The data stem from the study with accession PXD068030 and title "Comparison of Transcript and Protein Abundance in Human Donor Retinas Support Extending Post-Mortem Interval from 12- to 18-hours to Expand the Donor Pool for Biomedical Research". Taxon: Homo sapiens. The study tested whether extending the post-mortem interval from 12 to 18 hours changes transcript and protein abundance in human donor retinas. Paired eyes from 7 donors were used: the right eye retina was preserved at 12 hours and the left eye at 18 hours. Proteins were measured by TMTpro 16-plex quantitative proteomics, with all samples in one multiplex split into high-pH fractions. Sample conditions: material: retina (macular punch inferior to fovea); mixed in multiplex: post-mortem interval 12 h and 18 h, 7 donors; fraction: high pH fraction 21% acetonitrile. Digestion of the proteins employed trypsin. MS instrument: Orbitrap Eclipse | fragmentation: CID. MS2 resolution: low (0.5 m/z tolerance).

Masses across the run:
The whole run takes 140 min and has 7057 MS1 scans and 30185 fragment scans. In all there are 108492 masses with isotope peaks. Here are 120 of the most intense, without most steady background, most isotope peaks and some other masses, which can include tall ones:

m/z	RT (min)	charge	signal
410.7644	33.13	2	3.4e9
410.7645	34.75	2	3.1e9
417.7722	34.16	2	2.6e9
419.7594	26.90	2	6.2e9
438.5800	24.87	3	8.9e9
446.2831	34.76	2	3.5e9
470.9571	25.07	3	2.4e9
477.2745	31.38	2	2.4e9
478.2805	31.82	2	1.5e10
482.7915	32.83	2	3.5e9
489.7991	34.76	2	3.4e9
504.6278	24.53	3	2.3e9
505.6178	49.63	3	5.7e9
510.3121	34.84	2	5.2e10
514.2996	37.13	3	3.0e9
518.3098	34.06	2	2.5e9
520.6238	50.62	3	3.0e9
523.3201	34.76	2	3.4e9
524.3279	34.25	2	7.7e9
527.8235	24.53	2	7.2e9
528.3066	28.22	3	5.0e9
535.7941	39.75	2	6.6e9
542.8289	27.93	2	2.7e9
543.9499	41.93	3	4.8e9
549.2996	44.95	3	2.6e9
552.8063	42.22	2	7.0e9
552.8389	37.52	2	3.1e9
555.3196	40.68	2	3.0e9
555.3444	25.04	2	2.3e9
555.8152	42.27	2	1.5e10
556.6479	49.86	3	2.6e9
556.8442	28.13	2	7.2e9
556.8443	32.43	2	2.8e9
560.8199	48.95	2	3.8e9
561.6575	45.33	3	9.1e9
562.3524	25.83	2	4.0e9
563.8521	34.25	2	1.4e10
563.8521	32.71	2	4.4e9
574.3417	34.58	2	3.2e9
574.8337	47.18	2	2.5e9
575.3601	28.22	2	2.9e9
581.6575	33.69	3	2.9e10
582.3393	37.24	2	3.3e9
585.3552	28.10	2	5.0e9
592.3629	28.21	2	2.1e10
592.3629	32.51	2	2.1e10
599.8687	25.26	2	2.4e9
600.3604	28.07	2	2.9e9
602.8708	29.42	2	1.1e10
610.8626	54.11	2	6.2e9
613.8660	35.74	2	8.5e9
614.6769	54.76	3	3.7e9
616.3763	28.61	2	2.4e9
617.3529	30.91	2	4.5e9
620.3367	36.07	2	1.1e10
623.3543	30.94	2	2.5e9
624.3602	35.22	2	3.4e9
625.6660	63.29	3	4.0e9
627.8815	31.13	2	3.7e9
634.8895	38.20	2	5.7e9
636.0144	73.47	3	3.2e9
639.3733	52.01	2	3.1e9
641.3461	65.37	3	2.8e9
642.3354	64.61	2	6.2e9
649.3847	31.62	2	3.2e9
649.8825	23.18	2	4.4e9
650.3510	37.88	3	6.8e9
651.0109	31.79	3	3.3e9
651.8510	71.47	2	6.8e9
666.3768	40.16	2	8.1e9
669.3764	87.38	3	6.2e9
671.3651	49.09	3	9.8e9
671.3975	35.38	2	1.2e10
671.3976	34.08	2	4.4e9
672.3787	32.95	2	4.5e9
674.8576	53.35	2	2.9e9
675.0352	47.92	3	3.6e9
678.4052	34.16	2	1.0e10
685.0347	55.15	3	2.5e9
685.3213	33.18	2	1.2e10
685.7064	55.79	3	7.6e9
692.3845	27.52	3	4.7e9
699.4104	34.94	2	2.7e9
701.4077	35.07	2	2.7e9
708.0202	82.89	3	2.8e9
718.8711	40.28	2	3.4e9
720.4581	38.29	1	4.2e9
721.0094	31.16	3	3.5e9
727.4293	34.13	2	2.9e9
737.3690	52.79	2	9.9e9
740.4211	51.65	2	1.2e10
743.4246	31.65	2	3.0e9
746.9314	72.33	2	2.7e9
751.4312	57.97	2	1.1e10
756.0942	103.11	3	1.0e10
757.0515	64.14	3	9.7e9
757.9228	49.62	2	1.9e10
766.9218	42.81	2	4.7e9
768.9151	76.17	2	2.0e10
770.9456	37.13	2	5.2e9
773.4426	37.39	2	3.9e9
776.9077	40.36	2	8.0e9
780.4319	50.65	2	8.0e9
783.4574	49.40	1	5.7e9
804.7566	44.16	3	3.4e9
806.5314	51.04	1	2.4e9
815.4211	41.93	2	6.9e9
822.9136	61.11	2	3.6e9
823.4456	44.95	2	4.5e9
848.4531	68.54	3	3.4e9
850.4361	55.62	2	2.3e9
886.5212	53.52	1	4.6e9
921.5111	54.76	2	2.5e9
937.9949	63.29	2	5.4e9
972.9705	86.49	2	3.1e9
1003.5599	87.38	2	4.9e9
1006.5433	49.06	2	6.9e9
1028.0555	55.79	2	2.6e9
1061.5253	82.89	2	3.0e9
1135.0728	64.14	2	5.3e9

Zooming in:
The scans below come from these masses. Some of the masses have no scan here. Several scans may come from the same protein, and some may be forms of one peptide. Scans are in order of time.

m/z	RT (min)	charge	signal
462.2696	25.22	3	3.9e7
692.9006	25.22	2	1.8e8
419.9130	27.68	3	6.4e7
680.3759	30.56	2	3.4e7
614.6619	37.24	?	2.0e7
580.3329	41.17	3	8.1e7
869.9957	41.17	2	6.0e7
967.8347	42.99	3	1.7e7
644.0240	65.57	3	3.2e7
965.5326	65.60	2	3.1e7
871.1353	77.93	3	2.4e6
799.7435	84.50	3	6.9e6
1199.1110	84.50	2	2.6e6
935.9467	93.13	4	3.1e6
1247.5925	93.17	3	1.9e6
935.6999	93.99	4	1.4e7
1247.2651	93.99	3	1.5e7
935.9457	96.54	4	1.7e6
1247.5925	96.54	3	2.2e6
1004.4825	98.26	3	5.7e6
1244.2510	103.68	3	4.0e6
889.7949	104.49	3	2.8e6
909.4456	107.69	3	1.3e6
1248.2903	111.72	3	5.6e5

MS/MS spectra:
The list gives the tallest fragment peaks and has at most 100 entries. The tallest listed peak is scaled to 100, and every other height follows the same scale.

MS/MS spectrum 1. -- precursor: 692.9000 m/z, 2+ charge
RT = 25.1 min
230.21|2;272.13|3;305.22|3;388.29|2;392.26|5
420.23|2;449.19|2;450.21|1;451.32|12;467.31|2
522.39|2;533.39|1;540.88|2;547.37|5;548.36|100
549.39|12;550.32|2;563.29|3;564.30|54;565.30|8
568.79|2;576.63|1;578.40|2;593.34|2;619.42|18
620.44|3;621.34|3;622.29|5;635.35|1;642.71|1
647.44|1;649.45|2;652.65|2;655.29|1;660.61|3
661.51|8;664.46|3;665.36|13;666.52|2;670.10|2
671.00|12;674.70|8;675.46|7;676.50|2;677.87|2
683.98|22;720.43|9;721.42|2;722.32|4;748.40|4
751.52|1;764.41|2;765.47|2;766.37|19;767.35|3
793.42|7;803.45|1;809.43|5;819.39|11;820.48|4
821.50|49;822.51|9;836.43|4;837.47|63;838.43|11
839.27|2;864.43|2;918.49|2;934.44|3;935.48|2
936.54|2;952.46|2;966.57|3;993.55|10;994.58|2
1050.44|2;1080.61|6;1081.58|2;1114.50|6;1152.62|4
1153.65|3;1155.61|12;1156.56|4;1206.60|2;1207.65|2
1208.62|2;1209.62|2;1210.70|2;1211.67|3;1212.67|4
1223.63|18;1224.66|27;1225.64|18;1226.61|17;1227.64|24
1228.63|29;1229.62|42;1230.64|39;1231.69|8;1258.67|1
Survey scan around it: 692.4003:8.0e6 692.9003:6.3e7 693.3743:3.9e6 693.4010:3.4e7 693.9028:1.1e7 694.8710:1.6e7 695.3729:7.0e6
Identified fragments: 451.32 y1 +K[TMTpro]; 548.36 y2 +P; 619.42 y3 +A; 720.43 y4 +T; 821.50 y5 +T; 936.54 y6 +D; 993.55 y7 +G; 392.26 b1 +[TMTpro]-S; 449.19 b2 +G; 564.30 b3 +D; 665.36 b4 +T; 766.37 b5 +T; 837.47 b6 +A; 934.44 b7 +P; 748.40 b5-H2O; 819.39 b6-H2O; 809.43 a6; 683.98 p-H2O^2; 549.39 y2 13C; 565.30 b3 13C; 620.44 y3 13C; 666.52 b4 13C; 721.42 y4 13C; 767.35 b5 13C; 820.48 b6-H2O 13C; 822.51 y5 13C; 838.43 b6 13C; 994.58 y7 13C
Plausible peptides:
#1 [TMTpro]-SGDTTAPK[TMTpro] [secure]
Protein: NADH dehydrogenase [ubiquinone] flavoprotein 1, mitochondrial (NDUFV1, P49821)

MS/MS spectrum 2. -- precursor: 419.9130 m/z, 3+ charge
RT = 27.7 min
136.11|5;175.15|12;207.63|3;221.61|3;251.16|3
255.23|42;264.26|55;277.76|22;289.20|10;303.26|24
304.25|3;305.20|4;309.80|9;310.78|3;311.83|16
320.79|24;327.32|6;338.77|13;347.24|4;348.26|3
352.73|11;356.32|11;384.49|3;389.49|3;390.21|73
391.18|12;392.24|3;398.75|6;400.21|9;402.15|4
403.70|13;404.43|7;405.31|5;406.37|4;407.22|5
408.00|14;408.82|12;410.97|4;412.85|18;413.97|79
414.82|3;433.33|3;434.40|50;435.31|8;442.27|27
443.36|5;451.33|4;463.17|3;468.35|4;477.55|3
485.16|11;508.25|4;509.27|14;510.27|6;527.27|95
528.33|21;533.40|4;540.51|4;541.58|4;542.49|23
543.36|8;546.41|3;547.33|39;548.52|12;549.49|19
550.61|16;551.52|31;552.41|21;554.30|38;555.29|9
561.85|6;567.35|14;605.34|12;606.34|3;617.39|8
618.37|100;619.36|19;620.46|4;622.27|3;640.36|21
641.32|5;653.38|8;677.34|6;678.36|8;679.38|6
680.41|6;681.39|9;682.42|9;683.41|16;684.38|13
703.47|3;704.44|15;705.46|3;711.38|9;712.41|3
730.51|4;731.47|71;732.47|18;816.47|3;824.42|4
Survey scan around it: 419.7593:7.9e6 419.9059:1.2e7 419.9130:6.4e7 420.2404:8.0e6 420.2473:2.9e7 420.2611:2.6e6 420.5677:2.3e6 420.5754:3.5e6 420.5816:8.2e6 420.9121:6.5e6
Identified fragments: 175.15 y1 +R; 289.20 y2 +N; 390.21 y3 +T; 527.27 y4 +H; 264.26 y4^2; 640.36 y5 +L; 320.79 y5^2; 711.38 y6 +A; 356.32 y6^2; 824.42 y7 +I; 412.85 y7^2; 434.40 b1 +[TMTpro]-E; 547.33 b2 +I; 618.37 b3 +A; 731.47 b4 +L; 542.49 b7^2 +HTN; 509.27 y4-H2O; 413.97 p-H2O^3; 391.18 y3 13C; 435.31 b1 13C; 528.33 y4 13C; 548.52 b2 13C; 619.36 b3 13C; 641.32 y5 13C; 712.41 y6 13C; 732.47 b4 13C
Plausible peptides:
#1 [TMTpro]-EIALHTNR [secure]
Protein: Pikachurin (EGFLAM, Q63HQ2)

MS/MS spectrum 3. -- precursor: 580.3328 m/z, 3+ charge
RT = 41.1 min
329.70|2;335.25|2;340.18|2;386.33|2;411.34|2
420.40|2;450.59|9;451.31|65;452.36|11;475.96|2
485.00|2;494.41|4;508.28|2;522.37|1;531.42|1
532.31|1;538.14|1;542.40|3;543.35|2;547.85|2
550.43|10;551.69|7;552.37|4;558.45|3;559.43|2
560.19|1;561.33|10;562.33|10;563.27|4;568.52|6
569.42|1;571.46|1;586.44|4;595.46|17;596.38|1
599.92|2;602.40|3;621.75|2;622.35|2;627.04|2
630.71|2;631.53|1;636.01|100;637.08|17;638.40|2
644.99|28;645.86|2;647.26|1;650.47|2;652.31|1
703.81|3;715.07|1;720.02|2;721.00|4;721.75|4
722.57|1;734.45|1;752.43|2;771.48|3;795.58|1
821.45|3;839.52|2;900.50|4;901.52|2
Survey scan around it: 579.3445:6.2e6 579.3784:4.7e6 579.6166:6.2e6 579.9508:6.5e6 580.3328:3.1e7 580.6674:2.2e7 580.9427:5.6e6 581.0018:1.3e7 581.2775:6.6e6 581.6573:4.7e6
Identified fragments: 451.31 y1 +K[TMTpro]; 550.43 y2 +V; 752.43 y4 +DS; 420.40 y5^2 +S; 561.33 b3 +[TMTpro]-AGQ; 771.48 b5 +PL; 900.50 b6 +E; 450.59 b6^2; 494.41 b7^2 +S; 595.46 b9^2 +DS; 821.45 y5-H2O; 586.44 b9-H2O^2; 636.01 b10-H2O^2; 644.99 b10^2 or y9-H2O^2; 452.36 y1 13C; 901.52 b6 13C
Plausible peptides:
#1 [TMTpro]-AGQPLESDSVK[TMTpro] [secure]
Protein: TBC1 domain family member 24 (TBC1D24, Q9ULP9)

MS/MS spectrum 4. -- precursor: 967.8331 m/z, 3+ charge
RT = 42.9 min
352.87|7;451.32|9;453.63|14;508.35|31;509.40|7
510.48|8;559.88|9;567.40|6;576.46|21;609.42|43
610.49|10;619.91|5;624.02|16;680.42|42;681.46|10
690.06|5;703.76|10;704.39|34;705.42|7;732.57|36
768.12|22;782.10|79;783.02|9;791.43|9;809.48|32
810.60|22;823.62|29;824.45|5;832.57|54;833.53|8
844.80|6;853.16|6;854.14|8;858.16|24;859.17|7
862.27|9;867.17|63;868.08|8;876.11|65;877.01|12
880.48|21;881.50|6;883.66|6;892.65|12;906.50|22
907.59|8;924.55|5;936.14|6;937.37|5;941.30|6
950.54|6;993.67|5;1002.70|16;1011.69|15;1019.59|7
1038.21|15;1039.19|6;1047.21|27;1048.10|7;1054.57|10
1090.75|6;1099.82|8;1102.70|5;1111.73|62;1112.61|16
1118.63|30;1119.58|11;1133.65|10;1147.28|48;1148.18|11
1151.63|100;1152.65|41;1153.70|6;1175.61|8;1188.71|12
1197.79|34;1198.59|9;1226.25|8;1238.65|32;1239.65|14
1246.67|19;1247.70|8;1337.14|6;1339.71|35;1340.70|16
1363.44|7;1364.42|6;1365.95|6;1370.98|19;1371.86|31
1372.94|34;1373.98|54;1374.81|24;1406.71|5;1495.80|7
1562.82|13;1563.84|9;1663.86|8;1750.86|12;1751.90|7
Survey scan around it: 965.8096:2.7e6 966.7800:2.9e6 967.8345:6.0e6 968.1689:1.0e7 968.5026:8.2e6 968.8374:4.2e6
Identified fragments: 451.32 y1 +K[TMTpro]; 508.35 y2 +G; 609.42 y3 +T; 680.42 y4 +A; 809.48 y5 +E; 880.48 y6 +A; 1054.57 y8 +SS; 1151.63 y9 +P; 576.46 y9^2; 1238.65 y10 +S; 619.91 y10^2; 1339.71 y11 +T; 1495.80 y13 +GV; 892.65 y15^2 +QC[Carbamidomethyl]; 1099.82 y19^2; 704.39 b3 +[TMTpro]-RQD; 352.87 b3^2; 791.43 b4 +S; 906.50 b5 +D; 1019.59 b6 +L; 510.48 b6^2; 1118.63 b7 +V; 559.88 b7^2; 1246.67 b8 +Q; 624.02 b8^2; 1406.71 b9 +C[Carbamidomethyl]; 732.57 b10^2 +G; 1562.82 b11 +V; 782.10 b11^2; 1663.86 b12 +T; 832.57 b12^2; 1750.86 b13 +S; 876.11 b13^2; 924.55 b14^2 +P; 1011.69 b16^2 +SS; 1111.73 b18^2 +AE; 1147.28 b19^2 +A; 1197.79 b20^2 +T; 1226.25 b21^2 +G; 950.54 y7-NH3; 1133.65 y9-H2O; 823.62 b12-H2O^2; 867.17 b13-H2O^2; 1002.70 b16-H2O^2; 1038.21 b17-H2O^2; 1102.70 b18-H2O^2; 1188.71 b20-H2O^2; 1047.21 b17^2 or y18-H2O^2; 509.40 y2 13C; 610.49 y3 13C; 681.46 y4 13C; 705.42 b3 13C; 881.50 y6 13C; 907.59 b5 13C; 1119.58 b7 13C; 1152.65 y9 13C; 1239.65 y10 13C; 1247.70 b8 13C; 1340.70 y11 13C; 1563.84 b11 13C; 1751.90 b13 13C
Plausible peptides:
#1 [TMTpro]-RQDSDLVQC[Carbamidomethyl]GVTSPSSAEATGK[TMTpro] [secure]
Protein: Chromobox protein homolog 8 (CBX8, Q9HC52)

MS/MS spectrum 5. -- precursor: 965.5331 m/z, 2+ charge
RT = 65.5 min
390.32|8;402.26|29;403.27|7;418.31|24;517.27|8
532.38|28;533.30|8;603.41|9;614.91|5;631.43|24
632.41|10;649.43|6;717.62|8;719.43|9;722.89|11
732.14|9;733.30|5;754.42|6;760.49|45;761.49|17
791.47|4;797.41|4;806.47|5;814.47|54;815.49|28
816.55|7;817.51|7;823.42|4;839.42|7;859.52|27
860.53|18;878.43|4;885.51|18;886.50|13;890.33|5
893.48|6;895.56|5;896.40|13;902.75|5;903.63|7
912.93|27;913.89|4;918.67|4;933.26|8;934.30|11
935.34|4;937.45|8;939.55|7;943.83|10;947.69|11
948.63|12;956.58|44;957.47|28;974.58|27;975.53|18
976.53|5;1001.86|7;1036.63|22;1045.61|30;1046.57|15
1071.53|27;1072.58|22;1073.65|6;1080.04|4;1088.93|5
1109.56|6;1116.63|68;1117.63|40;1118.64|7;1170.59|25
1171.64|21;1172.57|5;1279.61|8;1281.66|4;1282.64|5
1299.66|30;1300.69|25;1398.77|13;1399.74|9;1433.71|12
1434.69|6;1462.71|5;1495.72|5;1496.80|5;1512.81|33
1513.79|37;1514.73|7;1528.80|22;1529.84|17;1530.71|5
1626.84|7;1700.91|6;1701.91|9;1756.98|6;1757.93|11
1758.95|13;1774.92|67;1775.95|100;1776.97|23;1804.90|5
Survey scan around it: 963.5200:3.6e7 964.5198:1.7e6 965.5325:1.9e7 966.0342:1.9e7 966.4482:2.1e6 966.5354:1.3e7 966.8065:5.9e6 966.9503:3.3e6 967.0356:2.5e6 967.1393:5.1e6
Identified fragments: 402.26 y3 +LNR; 517.27 y4 +D; 814.47 y7 +PTV; 885.51 y8 +A; 1071.53 y10 +DA; 1170.59 y11 +V; 1299.66 y12 +E; 1398.77 y13 +V; 1512.81 y14 +N; 418.31 b1 +[TMTpro]-L; 532.38 b2 +N; 631.43 b3 +V; 760.49 b4 +E; 859.52 b5 +V; 974.58 b6 +D; 1045.61 b7 +A; 1116.63 b8 +A; 1528.80 b12; 797.41 y7-NH3; 939.55 y9-NH3; 1281.66 y12-H2O; 1282.64 y12-NH3; 1495.72 y14-NH3; 390.32 a1; 603.41 a3; 403.27 y3 13C; 533.30 b2 13C; 632.41 b3 13C; 761.49 b4 13C; 815.49 y7 13C; 860.53 b5 13C; 886.50 y8 13C; 975.53 b6 13C; 1046.57 b7 13C; 1072.58 y10 13C; 1117.63 b8 13C; 1171.64 y11 13C; 1300.69 y12 13C; 1399.74 y13 13C; 1496.80 y14-NH3 13C; 1513.79 y14 13C; 1529.84 b12 13C
Plausible peptides:
#1 [TMTpro]-LNVEVDAAPTVDLNR [secure]
Protein: Keratin, type I cuticular Ha1 (KRT31, Q15323) (or a close relative), a common contaminant

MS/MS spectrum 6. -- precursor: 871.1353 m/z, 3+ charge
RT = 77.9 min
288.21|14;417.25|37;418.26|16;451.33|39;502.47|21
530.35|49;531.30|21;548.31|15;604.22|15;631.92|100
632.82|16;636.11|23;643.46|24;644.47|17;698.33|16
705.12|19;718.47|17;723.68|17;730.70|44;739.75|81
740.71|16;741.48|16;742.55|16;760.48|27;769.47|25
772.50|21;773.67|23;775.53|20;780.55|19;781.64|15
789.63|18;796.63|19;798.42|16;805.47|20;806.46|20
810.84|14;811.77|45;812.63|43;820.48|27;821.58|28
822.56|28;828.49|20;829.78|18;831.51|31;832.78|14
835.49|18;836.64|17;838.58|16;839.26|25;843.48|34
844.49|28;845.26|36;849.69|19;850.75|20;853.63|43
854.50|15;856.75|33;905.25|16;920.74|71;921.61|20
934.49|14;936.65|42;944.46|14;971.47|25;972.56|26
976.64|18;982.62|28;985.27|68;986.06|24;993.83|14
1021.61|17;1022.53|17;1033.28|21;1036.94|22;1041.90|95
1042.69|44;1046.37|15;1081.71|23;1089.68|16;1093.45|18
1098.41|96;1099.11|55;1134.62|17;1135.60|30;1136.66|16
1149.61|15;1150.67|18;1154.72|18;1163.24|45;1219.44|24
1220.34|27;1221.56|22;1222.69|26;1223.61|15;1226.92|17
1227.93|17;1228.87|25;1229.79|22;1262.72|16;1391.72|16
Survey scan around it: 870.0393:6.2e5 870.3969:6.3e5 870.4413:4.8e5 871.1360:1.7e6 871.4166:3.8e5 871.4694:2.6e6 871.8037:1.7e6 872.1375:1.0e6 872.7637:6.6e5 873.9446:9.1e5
Identified fragments: 288.21 y2 +LR; 417.25 y3 +E; 530.35 y4 +I; 643.46 y5 +I; 772.50 y6 +E; 843.48 y7 +A; 971.47 y8 +Q; 1134.62 y9 +Y; 718.47 b4; 805.47 b5 +S; 1021.61 b7 +SE; 1149.61 b8 +Q; 1262.72 b9 +L; 739.75 b11^2 +QS; 920.74 b14^2 +YQA; 985.27 b15^2 +E; 1041.90 b16^2 +I; 1098.41 b17^2 +I; 1219.44 b19^2 +EL; 730.70 b11-H2O^2; 531.30 y4 13C
Plausible peptides:
#1 [TMTpro]-QVVSSSEQLQSYQAEIIELR [probable]
Protein: Keratin, type I cuticular Ha1 (KRT31, Q15323) (or a close relative), a common contaminant

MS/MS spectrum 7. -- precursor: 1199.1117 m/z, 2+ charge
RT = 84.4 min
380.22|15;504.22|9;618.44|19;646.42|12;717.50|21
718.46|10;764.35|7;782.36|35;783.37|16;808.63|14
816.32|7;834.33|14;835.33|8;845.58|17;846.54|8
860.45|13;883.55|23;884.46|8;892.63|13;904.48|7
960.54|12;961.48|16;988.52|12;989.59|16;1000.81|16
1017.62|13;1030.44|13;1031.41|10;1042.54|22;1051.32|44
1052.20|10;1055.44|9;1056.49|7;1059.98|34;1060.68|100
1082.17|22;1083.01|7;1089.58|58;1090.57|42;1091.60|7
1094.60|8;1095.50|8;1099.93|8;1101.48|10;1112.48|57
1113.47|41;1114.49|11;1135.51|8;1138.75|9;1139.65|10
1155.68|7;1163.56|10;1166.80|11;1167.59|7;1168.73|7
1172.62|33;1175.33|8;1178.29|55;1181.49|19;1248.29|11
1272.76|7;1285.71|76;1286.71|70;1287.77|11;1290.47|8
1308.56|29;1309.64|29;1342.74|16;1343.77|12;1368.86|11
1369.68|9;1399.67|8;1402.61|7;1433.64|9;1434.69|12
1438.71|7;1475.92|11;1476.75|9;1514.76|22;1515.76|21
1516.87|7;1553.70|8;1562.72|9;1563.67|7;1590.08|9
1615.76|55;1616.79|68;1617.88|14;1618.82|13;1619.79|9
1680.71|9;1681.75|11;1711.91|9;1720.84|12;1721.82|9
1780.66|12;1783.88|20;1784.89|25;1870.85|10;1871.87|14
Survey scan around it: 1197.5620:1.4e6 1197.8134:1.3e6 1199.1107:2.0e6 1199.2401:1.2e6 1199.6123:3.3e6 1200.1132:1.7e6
Identified fragments: 380.22 y3 +TPY; 782.36 y7; 1055.44 y10 +GDT; 1112.48 y11 +G; 1308.56 y13 +PV; 1680.71 y16 +QDE; 618.44 b3 +[TMTpro]-TLV; 717.50 b4 +V; 845.58 b5 +Q; 960.54 b6 +D; 1089.58 b7 +E; 1285.71 b9 +PV; 1342.74 b10 +G; 1399.67 b11 +G; 1514.76 b12 +D; 1615.76 b13 +T; 1783.88 b15 +PA; 1870.85 b16 +S; 764.35 y7-H2O; 1290.47 y13-H2O; 1168.73 b8-H2O; 718.46 b4 13C; 783.37 y7 13C; 846.54 b5 13C; 1056.49 y10 13C; 1090.57 b7 13C; 1113.47 y11 13C; 1286.71 b9 13C; 1309.64 y13 13C; 1343.77 b10 13C; 1515.76 b12 13C; 1616.79 b13 13C; 1784.89 b15 13C; 1871.87 b16 13C
Plausible peptides:
#1 [TMTpro]-TLVVQDEPVGGDTPASFTPY [secure]
Protein: Lysine-specific demethylase 3B (KDM3B, Q7LBC6)

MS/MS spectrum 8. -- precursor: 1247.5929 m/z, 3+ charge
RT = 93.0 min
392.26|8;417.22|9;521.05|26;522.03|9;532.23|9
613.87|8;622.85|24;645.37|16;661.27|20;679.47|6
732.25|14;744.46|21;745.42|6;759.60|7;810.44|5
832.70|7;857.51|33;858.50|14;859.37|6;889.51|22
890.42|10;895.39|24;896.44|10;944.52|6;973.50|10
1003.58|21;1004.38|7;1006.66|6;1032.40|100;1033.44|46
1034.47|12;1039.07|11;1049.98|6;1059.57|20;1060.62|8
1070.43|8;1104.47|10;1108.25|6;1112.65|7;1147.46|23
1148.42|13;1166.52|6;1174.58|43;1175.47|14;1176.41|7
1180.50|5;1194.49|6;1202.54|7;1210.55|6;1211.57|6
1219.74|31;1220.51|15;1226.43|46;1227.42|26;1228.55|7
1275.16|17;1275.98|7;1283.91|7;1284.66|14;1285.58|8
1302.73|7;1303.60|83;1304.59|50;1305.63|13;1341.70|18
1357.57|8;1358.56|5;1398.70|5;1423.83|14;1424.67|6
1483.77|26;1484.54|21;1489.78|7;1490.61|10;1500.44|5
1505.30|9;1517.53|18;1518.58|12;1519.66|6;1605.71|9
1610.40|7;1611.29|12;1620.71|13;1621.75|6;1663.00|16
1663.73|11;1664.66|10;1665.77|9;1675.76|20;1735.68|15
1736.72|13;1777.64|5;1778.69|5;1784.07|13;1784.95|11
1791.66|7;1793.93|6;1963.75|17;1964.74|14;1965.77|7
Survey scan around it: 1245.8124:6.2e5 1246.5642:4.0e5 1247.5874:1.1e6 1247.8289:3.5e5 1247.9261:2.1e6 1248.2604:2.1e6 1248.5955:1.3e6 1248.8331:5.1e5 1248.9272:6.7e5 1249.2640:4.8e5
Identified fragments: 417.22 y3 +LER; 532.23 y4 +D; 661.27 y5 +E; 732.25 y6 +A; 895.39 y7 +Y; 1032.40 y8 +H; 1147.46 y9 +N[Deamidated]; 622.85 y10^2 +P; 1357.57 y11 +I; 679.47 y11^2; 1517.53 y12 +C[Carbamidomethyl]; 1664.66 y13 +F; 1777.64 y14 +L; 889.51 y14^2; 1003.58 y16^2 +LD; 1219.74 y20^2; 1283.91 y21^2 +E; 1341.70 y22^2 +D; 392.26 b1 +[TMTpro]-S; 645.37 b4 +PGV; 744.46 b5 +V; 857.51 b6 +I; 944.52 b7 +S; 1059.57 b8 +D; 1174.58 b9 +D; 1303.60 b10 +E; 1620.71 b13 +PGY; 1735.68 b14 +D; 1039.07 b17^2 +LDL; 1112.65 b18^2 +F; 1423.83 b23^2; 1505.30 b24^2 +Y; 1605.71 b26^2 +AE; 1663.00 b27^2 +D; 1784.07 b29^2 +LE; 1226.43 y10-H2O; 1210.55 y20-H2O^2; 1275.16 y21-H2O^2; 973.50 b16-H2O^2; 745.42 b5 13C; 858.50 b6 13C; 896.44 y7 13C; 1033.44 y8 13C; 1060.62 b8 13C; 1148.42 y9 13C; 1175.47 b9 13C; 1227.42 y10-H2O 13C; 1304.59 b10 13C; 1358.56 y11 13C; 1518.58 y12 13C; 1621.75 b13 13C; 1665.77 y13 13C; 1736.72 b14 13C; 1778.69 y14 13C
Plausible peptides:
#1 [TMTpro]-SPGVVISDDEPGYDLDLFC[Carbamidomethyl]IPN[Deamidated]HYAEDLER [probable]
Protein: Hypoxanthine-guanine phosphoribosyltransferase (HPRT1, P00492)

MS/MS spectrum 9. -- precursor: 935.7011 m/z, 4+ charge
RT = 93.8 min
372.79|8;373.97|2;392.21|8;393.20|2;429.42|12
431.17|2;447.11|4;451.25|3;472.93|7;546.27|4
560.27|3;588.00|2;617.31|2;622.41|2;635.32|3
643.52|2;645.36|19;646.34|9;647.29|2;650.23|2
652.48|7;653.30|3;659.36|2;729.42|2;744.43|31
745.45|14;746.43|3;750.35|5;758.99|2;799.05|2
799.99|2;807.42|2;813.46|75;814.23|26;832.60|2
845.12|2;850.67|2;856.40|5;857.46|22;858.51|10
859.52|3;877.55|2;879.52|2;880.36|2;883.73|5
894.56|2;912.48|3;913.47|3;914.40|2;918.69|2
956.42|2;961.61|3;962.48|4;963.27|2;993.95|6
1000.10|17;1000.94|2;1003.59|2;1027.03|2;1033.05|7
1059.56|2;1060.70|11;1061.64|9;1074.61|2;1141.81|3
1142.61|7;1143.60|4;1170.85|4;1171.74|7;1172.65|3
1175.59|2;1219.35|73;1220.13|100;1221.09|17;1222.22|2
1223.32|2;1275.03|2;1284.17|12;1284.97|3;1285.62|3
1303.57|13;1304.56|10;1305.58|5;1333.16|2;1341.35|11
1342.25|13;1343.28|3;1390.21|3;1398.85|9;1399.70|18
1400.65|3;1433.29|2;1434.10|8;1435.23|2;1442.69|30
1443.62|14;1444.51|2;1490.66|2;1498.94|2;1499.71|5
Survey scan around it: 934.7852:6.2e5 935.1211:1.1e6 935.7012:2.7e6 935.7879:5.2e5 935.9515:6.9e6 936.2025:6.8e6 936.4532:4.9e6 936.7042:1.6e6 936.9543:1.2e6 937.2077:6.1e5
Compared with scan 8, the neutral mass is about 0.98 Da lighter. The peaks in common include that scan's b4, b5, b6, b8, b10, y10^2, y20^2 and y22^2.
Identified fragments: 622.41 y10^2; 1060.70 y17^2; 1219.35 y20^2 +PGY; 813.46 y20^3; 1341.35 y22^2 +DE; 1398.85 y23^2 +D; 392.21 b1 +[TMTpro]-S; 546.27 b3 +PG; 645.36 b4 +V; 744.43 b5 +V; 857.46 b6 +I; 429.42 b6^2; 1059.56 b8 +SD; 1303.57 b10 +DE; 1499.71 y12-NH3; 1285.62 b10-H2O; 393.20 b1 13C; 646.34 b4 13C; 745.45 b5 13C; 858.51 b6 13C; 1304.56 b10 13C
Plausible peptides:
#1 [TMTpro]-SPGVVISDDEPGYDLDLFC[Carbamidomethyl]IPNHYAEDLER [secure]
Protein: Hypoxanthine-guanine phosphoribosyltransferase (HPRT1, P00492)

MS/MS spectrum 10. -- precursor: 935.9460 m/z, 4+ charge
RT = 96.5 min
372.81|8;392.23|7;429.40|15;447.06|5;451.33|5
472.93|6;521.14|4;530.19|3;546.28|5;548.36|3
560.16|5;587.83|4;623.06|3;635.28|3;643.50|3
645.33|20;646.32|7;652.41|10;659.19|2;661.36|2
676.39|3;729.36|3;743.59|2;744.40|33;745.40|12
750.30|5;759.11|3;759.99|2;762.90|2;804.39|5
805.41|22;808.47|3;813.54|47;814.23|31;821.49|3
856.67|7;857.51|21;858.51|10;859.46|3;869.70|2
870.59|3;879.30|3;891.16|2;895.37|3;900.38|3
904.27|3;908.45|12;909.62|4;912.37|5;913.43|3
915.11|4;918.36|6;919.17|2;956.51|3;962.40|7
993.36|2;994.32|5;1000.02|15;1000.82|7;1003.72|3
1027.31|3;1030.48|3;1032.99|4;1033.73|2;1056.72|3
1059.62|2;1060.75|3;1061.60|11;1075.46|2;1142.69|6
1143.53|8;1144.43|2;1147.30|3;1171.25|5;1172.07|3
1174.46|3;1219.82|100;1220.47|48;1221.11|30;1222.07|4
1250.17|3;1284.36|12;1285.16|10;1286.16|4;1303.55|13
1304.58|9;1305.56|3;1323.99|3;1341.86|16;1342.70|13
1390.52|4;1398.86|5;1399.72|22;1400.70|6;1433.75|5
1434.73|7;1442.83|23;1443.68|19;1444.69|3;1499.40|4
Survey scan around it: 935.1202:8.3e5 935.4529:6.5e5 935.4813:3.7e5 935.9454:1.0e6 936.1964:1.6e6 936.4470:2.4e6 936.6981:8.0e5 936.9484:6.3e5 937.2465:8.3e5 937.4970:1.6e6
Same neutral mass as scan 8, in a different charge state, but 3 min later. Recurring here: scan 8's b9, b10, y5, y7, y9, y20^2, y21^2 and y22^2.
Identified fragments: 661.36 y5; 895.37 y7 +YA; 1147.30 y9 +N[Deamidated]H; 1219.82 y20^2; 813.54 y20^3; 1284.36 y21^2 +E; 1341.86 y22^2 +D; 1442.83 y24^2 +SD; 1000.02 y25^3 +I; 392.23 b1 +[TMTpro]-S; 546.28 b3 +PG; 645.33 b4 +V; 744.40 b5 +V; 372.81 b5^2; 857.51 b6 +I; 429.40 b6^2; 1059.62 b8 +SD; 1174.46 b9 +D; 1303.55 b10 +E; 652.41 b10^2; 646.32 b4 13C; 745.40 b5 13C; 858.51 b6 13C; 1304.58 b10 13C
Plausible peptides:
#1 [TMTpro]-SPGVVISDDEPGYDLDLFC[Carbamidomethyl]IPN[Deamidated]HYAEDLER [probable]
Protein: Hypoxanthine-guanine phosphoribosyltransferase (HPRT1, P00492)

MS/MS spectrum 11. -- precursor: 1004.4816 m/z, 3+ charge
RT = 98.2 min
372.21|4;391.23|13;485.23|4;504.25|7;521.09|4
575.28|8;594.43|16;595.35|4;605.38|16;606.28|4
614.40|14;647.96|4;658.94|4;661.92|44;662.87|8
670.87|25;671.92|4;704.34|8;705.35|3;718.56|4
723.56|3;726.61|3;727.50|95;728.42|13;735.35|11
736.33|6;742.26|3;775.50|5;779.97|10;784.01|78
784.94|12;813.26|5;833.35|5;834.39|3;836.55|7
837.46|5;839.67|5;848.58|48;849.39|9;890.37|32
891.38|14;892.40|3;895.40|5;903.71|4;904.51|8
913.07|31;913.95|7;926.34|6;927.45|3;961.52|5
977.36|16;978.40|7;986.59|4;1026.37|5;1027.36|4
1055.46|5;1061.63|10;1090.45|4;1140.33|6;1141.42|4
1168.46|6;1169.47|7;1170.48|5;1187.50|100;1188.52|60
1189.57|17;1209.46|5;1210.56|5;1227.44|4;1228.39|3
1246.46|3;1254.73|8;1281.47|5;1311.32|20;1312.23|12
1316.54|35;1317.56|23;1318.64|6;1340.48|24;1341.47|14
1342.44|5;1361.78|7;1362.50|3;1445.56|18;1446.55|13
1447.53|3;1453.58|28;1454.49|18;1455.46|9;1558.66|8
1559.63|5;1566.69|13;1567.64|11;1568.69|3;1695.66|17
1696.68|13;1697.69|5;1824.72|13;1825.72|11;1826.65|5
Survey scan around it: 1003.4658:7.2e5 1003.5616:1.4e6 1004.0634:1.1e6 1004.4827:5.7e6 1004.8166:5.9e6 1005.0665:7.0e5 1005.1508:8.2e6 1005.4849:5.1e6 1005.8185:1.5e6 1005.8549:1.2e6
Identified fragments: 391.23 y3 +TDR; 504.25 y4 +L; 575.28 y5 +A; 704.34 y6 +E; 833.35 y7 +E; 890.37 y8 +G; 977.36 y9 +S; 1090.45 y10 +L; 1187.50 y11 +P; 594.43 y11^2; 1316.54 y12 +E; 658.94 y12^2; 1445.56 y13 +E; 1558.66 y14 +L; 779.97 y14^2; 836.55 y15^2 +L; 735.35 b3 +[TMTpro]-DWE; 895.40 b4 +C[Carbamidomethyl]; 1026.37 b5 +M; 1140.33 b6 +N; 1227.44 b7 +S; 614.40 b7^2; 1340.48 b8 +L; 670.87 b8^2; 1453.58 b9 +L; 727.50 b9^2; 1566.69 b10 +L; 784.01 b10^2; 1695.66 b11 +E; 848.58 b11^2; 1824.72 b12 +E; 913.07 b12^2; 961.52 b13^2 +P; 1061.63 b15^2 +LS; 1311.32 b20^2; 1169.47 y11-H2O; 1209.46 b7-H2O; 705.35 y6 13C; 736.33 b3 13C; 834.39 y7 13C; 891.38 y8 13C; 978.40 y9 13C; 1027.36 b5 13C; 1141.42 b6 13C; 1188.52 y11 13C; 1210.56 b7-H2O 13C; 1228.39 b7 13C; 1317.56 y12 13C; 1341.47 b8 13C; 1446.55 y13 13C; 1454.49 b9 13C; 1559.63 y14 13C; 1567.64 b10 13C; 1696.68 b11 13C; 1825.72 b12 13C
Plausible peptides:
#1 [TMTpro]-DWEC[Carbamidomethyl]MNSLLLEEPLSGEEALTDR [secure]
Protein: Cohesin subunit SA-2 (STAG2, Q8N3U4)

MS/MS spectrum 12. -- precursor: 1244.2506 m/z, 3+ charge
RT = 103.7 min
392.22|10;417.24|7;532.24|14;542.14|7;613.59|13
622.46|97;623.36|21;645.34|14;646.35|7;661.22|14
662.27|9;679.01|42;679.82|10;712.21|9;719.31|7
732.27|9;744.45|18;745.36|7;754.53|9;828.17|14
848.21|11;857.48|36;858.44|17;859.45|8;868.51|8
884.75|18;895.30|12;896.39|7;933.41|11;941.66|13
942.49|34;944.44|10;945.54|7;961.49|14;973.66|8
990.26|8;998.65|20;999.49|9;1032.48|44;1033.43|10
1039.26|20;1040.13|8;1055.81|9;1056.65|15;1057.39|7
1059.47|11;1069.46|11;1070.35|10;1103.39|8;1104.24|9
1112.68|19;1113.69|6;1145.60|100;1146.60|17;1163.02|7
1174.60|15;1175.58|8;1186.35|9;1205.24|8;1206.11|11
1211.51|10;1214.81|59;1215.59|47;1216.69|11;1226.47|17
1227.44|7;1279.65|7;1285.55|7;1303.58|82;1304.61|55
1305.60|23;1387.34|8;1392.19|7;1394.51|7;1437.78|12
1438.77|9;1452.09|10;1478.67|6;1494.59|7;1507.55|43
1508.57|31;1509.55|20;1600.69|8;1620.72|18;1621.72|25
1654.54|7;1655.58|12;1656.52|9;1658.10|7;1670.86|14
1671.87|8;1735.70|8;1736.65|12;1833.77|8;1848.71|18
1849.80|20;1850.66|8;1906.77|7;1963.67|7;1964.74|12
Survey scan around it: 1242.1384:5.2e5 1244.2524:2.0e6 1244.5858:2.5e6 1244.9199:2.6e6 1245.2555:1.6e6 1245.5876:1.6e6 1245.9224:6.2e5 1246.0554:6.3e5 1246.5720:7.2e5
Compared with scan 9, the neutral mass is about 9.05 Da lighter. Recurring here: that scan's b1, b4, b5, b6, b8 and b10. Moved by the same mass, divided by the ion's charge: scan 9's y17^2 to 1055.81, y20^2 to 1214.81, y23^2 to 1394.51.
Identified fragments: 417.24 y3 +LER; 532.24 y4 +D; 661.22 y5 +E; 732.27 y6 +A; 895.30 y7 +Y; 1032.48 y8 +H; 679.01 y11^2 +IPN; 1507.55 y12 +C[Trioxidation]; 754.53 y12^2; 1654.54 y13 +F; 998.65 y16^2 +LDL; 1055.81 y17^2 +D; 1214.81 y20^2 +PGY; 1394.51 y23^2 +DDE; 1437.78 y24^2 +S; 1494.59 y25^2 +I; 1621.72 y28^2 +GVV; 392.22 b1 +[TMTpro]-S; 645.34 b4 +PGV; 744.45 b5 +V; 857.48 b6 +I; 944.44 b7 +S; 1059.47 b8 +D; 1174.60 b9 +D; 1303.58 b10 +E; 1620.72 b13 +PGY; 1735.70 b14 +D; 1848.71 b15 +L; 1039.26 b17^2 +DL; 1112.68 b18^2 +F; 1600.69 b26^2; 1226.47 y10-NH3; 1285.55 b10-H2O; 1103.39 b18-H2O^2; 622.46 y10^2 or y15-H2O^3; 646.35 b4 13C; 745.36 b5 13C; 858.44 b6 13C; 896.39 y7 13C; 945.54 b7 13C; 1033.43 y8 13C; 1175.58 b9 13C; 1227.44 y10-NH3 13C; 1304.61 b10 13C; 1508.57 y12 13C; 1849.80 b15 13C
Plausible peptides:
#1 [TMTpro]-SPGVVISDDEPGYDLDLFC[Trioxidation]IPNHYAEDLER [probable]
Protein: Hypoxanthine-guanine phosphoribosyltransferase (HPRT1, P00492)

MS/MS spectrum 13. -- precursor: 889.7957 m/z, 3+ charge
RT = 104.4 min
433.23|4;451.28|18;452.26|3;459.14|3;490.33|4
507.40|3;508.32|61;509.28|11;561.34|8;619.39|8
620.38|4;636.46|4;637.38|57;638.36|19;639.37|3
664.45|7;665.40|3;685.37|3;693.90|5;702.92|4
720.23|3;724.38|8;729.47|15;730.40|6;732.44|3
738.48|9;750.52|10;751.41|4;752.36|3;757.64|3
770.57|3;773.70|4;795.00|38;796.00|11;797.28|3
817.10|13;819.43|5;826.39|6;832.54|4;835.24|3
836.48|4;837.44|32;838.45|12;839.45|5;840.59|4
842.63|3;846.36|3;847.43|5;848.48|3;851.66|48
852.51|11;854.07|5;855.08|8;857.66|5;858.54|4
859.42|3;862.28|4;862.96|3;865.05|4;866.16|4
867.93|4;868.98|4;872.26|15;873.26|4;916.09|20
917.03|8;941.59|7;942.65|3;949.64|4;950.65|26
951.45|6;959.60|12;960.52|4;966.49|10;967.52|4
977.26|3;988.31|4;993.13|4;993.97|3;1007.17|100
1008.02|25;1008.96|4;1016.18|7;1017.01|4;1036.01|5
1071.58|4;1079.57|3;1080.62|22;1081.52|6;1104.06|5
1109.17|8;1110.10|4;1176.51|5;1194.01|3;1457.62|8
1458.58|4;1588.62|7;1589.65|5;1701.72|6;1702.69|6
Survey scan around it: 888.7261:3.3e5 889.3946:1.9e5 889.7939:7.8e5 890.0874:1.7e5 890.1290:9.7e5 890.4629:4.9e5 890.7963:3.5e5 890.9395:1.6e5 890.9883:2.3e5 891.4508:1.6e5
Identified fragments: 451.28 y1 +K[TMTpro]; 508.32 y2 +G; 637.38 y3 +E; 750.52 y4 +I; 966.49 y6 +ES; 1079.57 y7 +I; 433.23 b2 +[TMTpro]-GA; 561.34 b4 +GA; 724.38 b5 +Y; 1588.62 b13; 795.00 b13^2; 1701.72 b14 +I; 851.66 b14^2; 959.60 b16^2 +ES; 619.39 y3-H2O; 732.44 y4-H2O; 1457.62 b12-H2O; 729.47 b12-H2O^2; 950.65 b16-H2O^2; 1007.17 b17-H2O^2; 738.48 b12^2 or y11-H2O^2; 837.44 y5 or b6; 916.09 y14^2 or b15^2; 1080.62 b18^2 or y17-H2O^2; 1109.17 b19^2 or y18-H2O^2; 452.26 y1 13C; 509.28 y2 13C; 638.36 y3 13C; 751.41 y4 13C; 967.52 y6 13C; 1458.58 b12-H2O 13C; 1589.65 b13 13C; 1702.69 b14 13C
Plausible peptides:
#1 [TMTpro]-GAGAYIC[Trioxidation]GEETALIESIEGK[TMTpro] [probable]
Protein: NADH dehydrogenase [ubiquinone] flavoprotein 1, mitochondrial (NDUFV1, P49821)

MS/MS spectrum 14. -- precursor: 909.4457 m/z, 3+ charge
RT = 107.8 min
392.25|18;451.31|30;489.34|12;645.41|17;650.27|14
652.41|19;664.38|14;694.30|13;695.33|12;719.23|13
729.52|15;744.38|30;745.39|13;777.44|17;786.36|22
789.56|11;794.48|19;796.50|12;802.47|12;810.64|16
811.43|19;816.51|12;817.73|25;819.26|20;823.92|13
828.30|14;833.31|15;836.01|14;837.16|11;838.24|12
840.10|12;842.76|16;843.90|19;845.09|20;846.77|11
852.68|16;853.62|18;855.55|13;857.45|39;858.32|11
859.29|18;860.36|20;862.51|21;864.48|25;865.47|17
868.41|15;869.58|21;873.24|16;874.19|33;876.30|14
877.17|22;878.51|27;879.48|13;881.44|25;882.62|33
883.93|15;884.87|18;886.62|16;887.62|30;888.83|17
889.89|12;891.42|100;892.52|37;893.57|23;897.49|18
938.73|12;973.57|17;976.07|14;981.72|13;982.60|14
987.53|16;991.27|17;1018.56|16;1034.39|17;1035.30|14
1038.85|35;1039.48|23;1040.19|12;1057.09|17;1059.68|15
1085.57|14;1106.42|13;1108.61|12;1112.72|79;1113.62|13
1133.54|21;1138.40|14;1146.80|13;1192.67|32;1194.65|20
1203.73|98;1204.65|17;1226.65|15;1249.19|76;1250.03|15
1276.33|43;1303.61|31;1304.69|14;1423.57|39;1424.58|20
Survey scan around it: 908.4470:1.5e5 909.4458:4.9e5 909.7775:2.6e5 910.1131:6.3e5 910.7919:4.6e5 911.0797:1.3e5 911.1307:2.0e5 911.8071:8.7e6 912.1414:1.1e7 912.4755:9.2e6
Relative to scan 9, this peptide measures about 1013.46 Da lighter. The peaks in common include scan 9's b1, b4, b5, b6 and b10.
Identified fragments: 650.27 y5; 1106.42 y9; 1423.57 y12 +PGY; 392.25 b1 +[TMTpro]-S; 645.41 b4 +PGV; 744.38 b5 +V; 857.45 b6 +I; 1303.61 b10; 729.52 b12^2 +PG; 868.41 b14^2 +YD; 982.60 b16^2 +LD; 1038.85 b17^2 +L; 1112.72 b18^2 +F; 1192.67 b19^2 +C[Carbamidomethyl]; 1249.19 b20^2 +I; 860.36 y7-H2O; 745.39 b5 13C; 858.32 b6 13C; 1304.69 b10 13C; 1424.58 y12 13C
Plausible peptides:
#1 [TMTpro]-SPGVVISDDEPGYDLDLFC[Carbamidomethyl]IPN [probable]
Protein: Hypoxanthine-guanine phosphoribosyltransferase (HPRT1, P00492)

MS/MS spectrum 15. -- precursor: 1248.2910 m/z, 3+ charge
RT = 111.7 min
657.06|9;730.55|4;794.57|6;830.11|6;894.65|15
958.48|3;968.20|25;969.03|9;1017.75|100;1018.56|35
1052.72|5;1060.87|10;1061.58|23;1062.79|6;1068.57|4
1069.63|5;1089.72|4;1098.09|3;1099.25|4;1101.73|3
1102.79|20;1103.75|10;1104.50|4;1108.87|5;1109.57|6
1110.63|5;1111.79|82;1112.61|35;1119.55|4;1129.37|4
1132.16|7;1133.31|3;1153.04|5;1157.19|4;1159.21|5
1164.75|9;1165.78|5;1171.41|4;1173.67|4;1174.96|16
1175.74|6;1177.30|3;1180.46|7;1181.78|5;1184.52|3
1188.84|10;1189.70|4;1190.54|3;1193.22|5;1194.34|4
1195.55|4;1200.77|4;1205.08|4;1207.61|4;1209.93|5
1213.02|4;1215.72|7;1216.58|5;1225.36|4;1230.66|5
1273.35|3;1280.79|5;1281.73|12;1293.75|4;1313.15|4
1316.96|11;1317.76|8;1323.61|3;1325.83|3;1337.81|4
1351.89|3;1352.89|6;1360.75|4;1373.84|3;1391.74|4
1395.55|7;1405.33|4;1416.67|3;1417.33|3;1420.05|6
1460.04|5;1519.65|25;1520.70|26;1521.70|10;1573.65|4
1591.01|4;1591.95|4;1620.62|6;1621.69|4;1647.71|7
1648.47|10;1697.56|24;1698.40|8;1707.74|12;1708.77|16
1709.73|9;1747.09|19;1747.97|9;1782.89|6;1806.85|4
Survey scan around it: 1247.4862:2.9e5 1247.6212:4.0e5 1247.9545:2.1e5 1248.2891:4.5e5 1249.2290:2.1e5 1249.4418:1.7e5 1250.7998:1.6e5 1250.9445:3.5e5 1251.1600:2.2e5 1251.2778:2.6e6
Identified fragments: none made
Plausible peptides: no confident match

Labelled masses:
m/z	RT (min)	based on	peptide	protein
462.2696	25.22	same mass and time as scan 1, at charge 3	[TMTpro]-SGDTTAPK[TMTpro]	NDUFV1
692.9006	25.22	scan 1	[TMTpro]-SGDTTAPK[TMTpro]	NDUFV1
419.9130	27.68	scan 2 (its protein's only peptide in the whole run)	[TMTpro]-EIALHTNR	EGFLAM (rests on one peptide)
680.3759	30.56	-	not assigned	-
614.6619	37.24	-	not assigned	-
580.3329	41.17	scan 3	[TMTpro]-AGQPLESDSVK[TMTpro]	TBC1D24
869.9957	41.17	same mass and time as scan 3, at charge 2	[TMTpro]-AGQPLESDSVK[TMTpro]	TBC1D24
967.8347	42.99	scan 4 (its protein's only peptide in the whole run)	[TMTpro]-RQDSDLVQC[Carbamidomethyl]GVTSPSSAEATGK[TMTpro]	CBX8 (rests on one peptide)
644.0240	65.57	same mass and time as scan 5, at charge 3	[TMTpro]-LNVEVDAAPTVDLNR	KRT31 (or a close relative), a contaminant
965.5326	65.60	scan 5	[TMTpro]-LNVEVDAAPTVDLNR	KRT31 (or a close relative), a contaminant
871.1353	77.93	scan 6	[TMTpro]-QVVSSSEQLQSYQAEIIELR	KRT31 (or a close relative), a contaminant
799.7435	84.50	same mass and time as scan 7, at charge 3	[TMTpro]-TLVVQDEPVGGDTPASFTPY	KDM3B
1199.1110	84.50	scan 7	[TMTpro]-TLVVQDEPVGGDTPASFTPY	KDM3B
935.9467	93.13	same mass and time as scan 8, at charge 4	[TMTpro]-SPGVVISDDEPGYDLDLFC[Carbamidomethyl]IPN[Deamidated]HYAEDLER	HPRT1
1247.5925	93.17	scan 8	[TMTpro]-SPGVVISDDEPGYDLDLFC[Carbamidomethyl]IPN[Deamidated]HYAEDLER	HPRT1
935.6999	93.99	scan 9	[TMTpro]-SPGVVISDDEPGYDLDLFC[Carbamidomethyl]IPNHYAEDLER	HPRT1
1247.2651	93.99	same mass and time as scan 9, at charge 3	[TMTpro]-SPGVVISDDEPGYDLDLFC[Carbamidomethyl]IPNHYAEDLER	HPRT1
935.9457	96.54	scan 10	[TMTpro]-SPGVVISDDEPGYDLDLFC[Carbamidomethyl]IPN[Deamidated]HYAEDLER	HPRT1
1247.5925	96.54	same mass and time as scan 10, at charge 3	[TMTpro]-SPGVVISDDEPGYDLDLFC[Carbamidomethyl]IPN[Deamidated]HYAEDLER	HPRT1
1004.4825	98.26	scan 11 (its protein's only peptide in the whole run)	[TMTpro]-DWEC[Carbamidomethyl]MNSLLLEEPLSGEEALTDR	STAG2 (rests on one peptide)
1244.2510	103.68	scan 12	[TMTpro]-SPGVVISDDEPGYDLDLFC[Trioxidation]IPNHYAEDLER	HPRT1
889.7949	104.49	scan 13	[TMTpro]-GAGAYIC[Trioxidation]GEETALIESIEGK[TMTpro]	NDUFV1
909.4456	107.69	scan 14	[TMTpro]-SPGVVISDDEPGYDLDLFC[Carbamidomethyl]IPN	HPRT1
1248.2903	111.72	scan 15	not assigned	-

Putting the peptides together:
- Scans 1 and 13: 2 peptides of NADH dehydrogenase [ubiquinone] flavoprotein 1, mitochondrial (NDUFV1, P49821). These scans cover residues 21-28 and 200-219 of its 464 residues.
- Scans 5 and 6: 2 peptides of Keratin, type I cuticular Ha1 (KRT31, Q15323), a common contaminant. These scans cover residues 209-223 and 257-276 of its 416 residues. 1 of the peptides could also come from a close relative.
- Scans 8, 9, 10, 12 and 14: 2 peptides of Hypoxanthine-guanine phosphoribosyltransferase (HPRT1, P00492). These scans cover residues 5-34 of its 218 residues.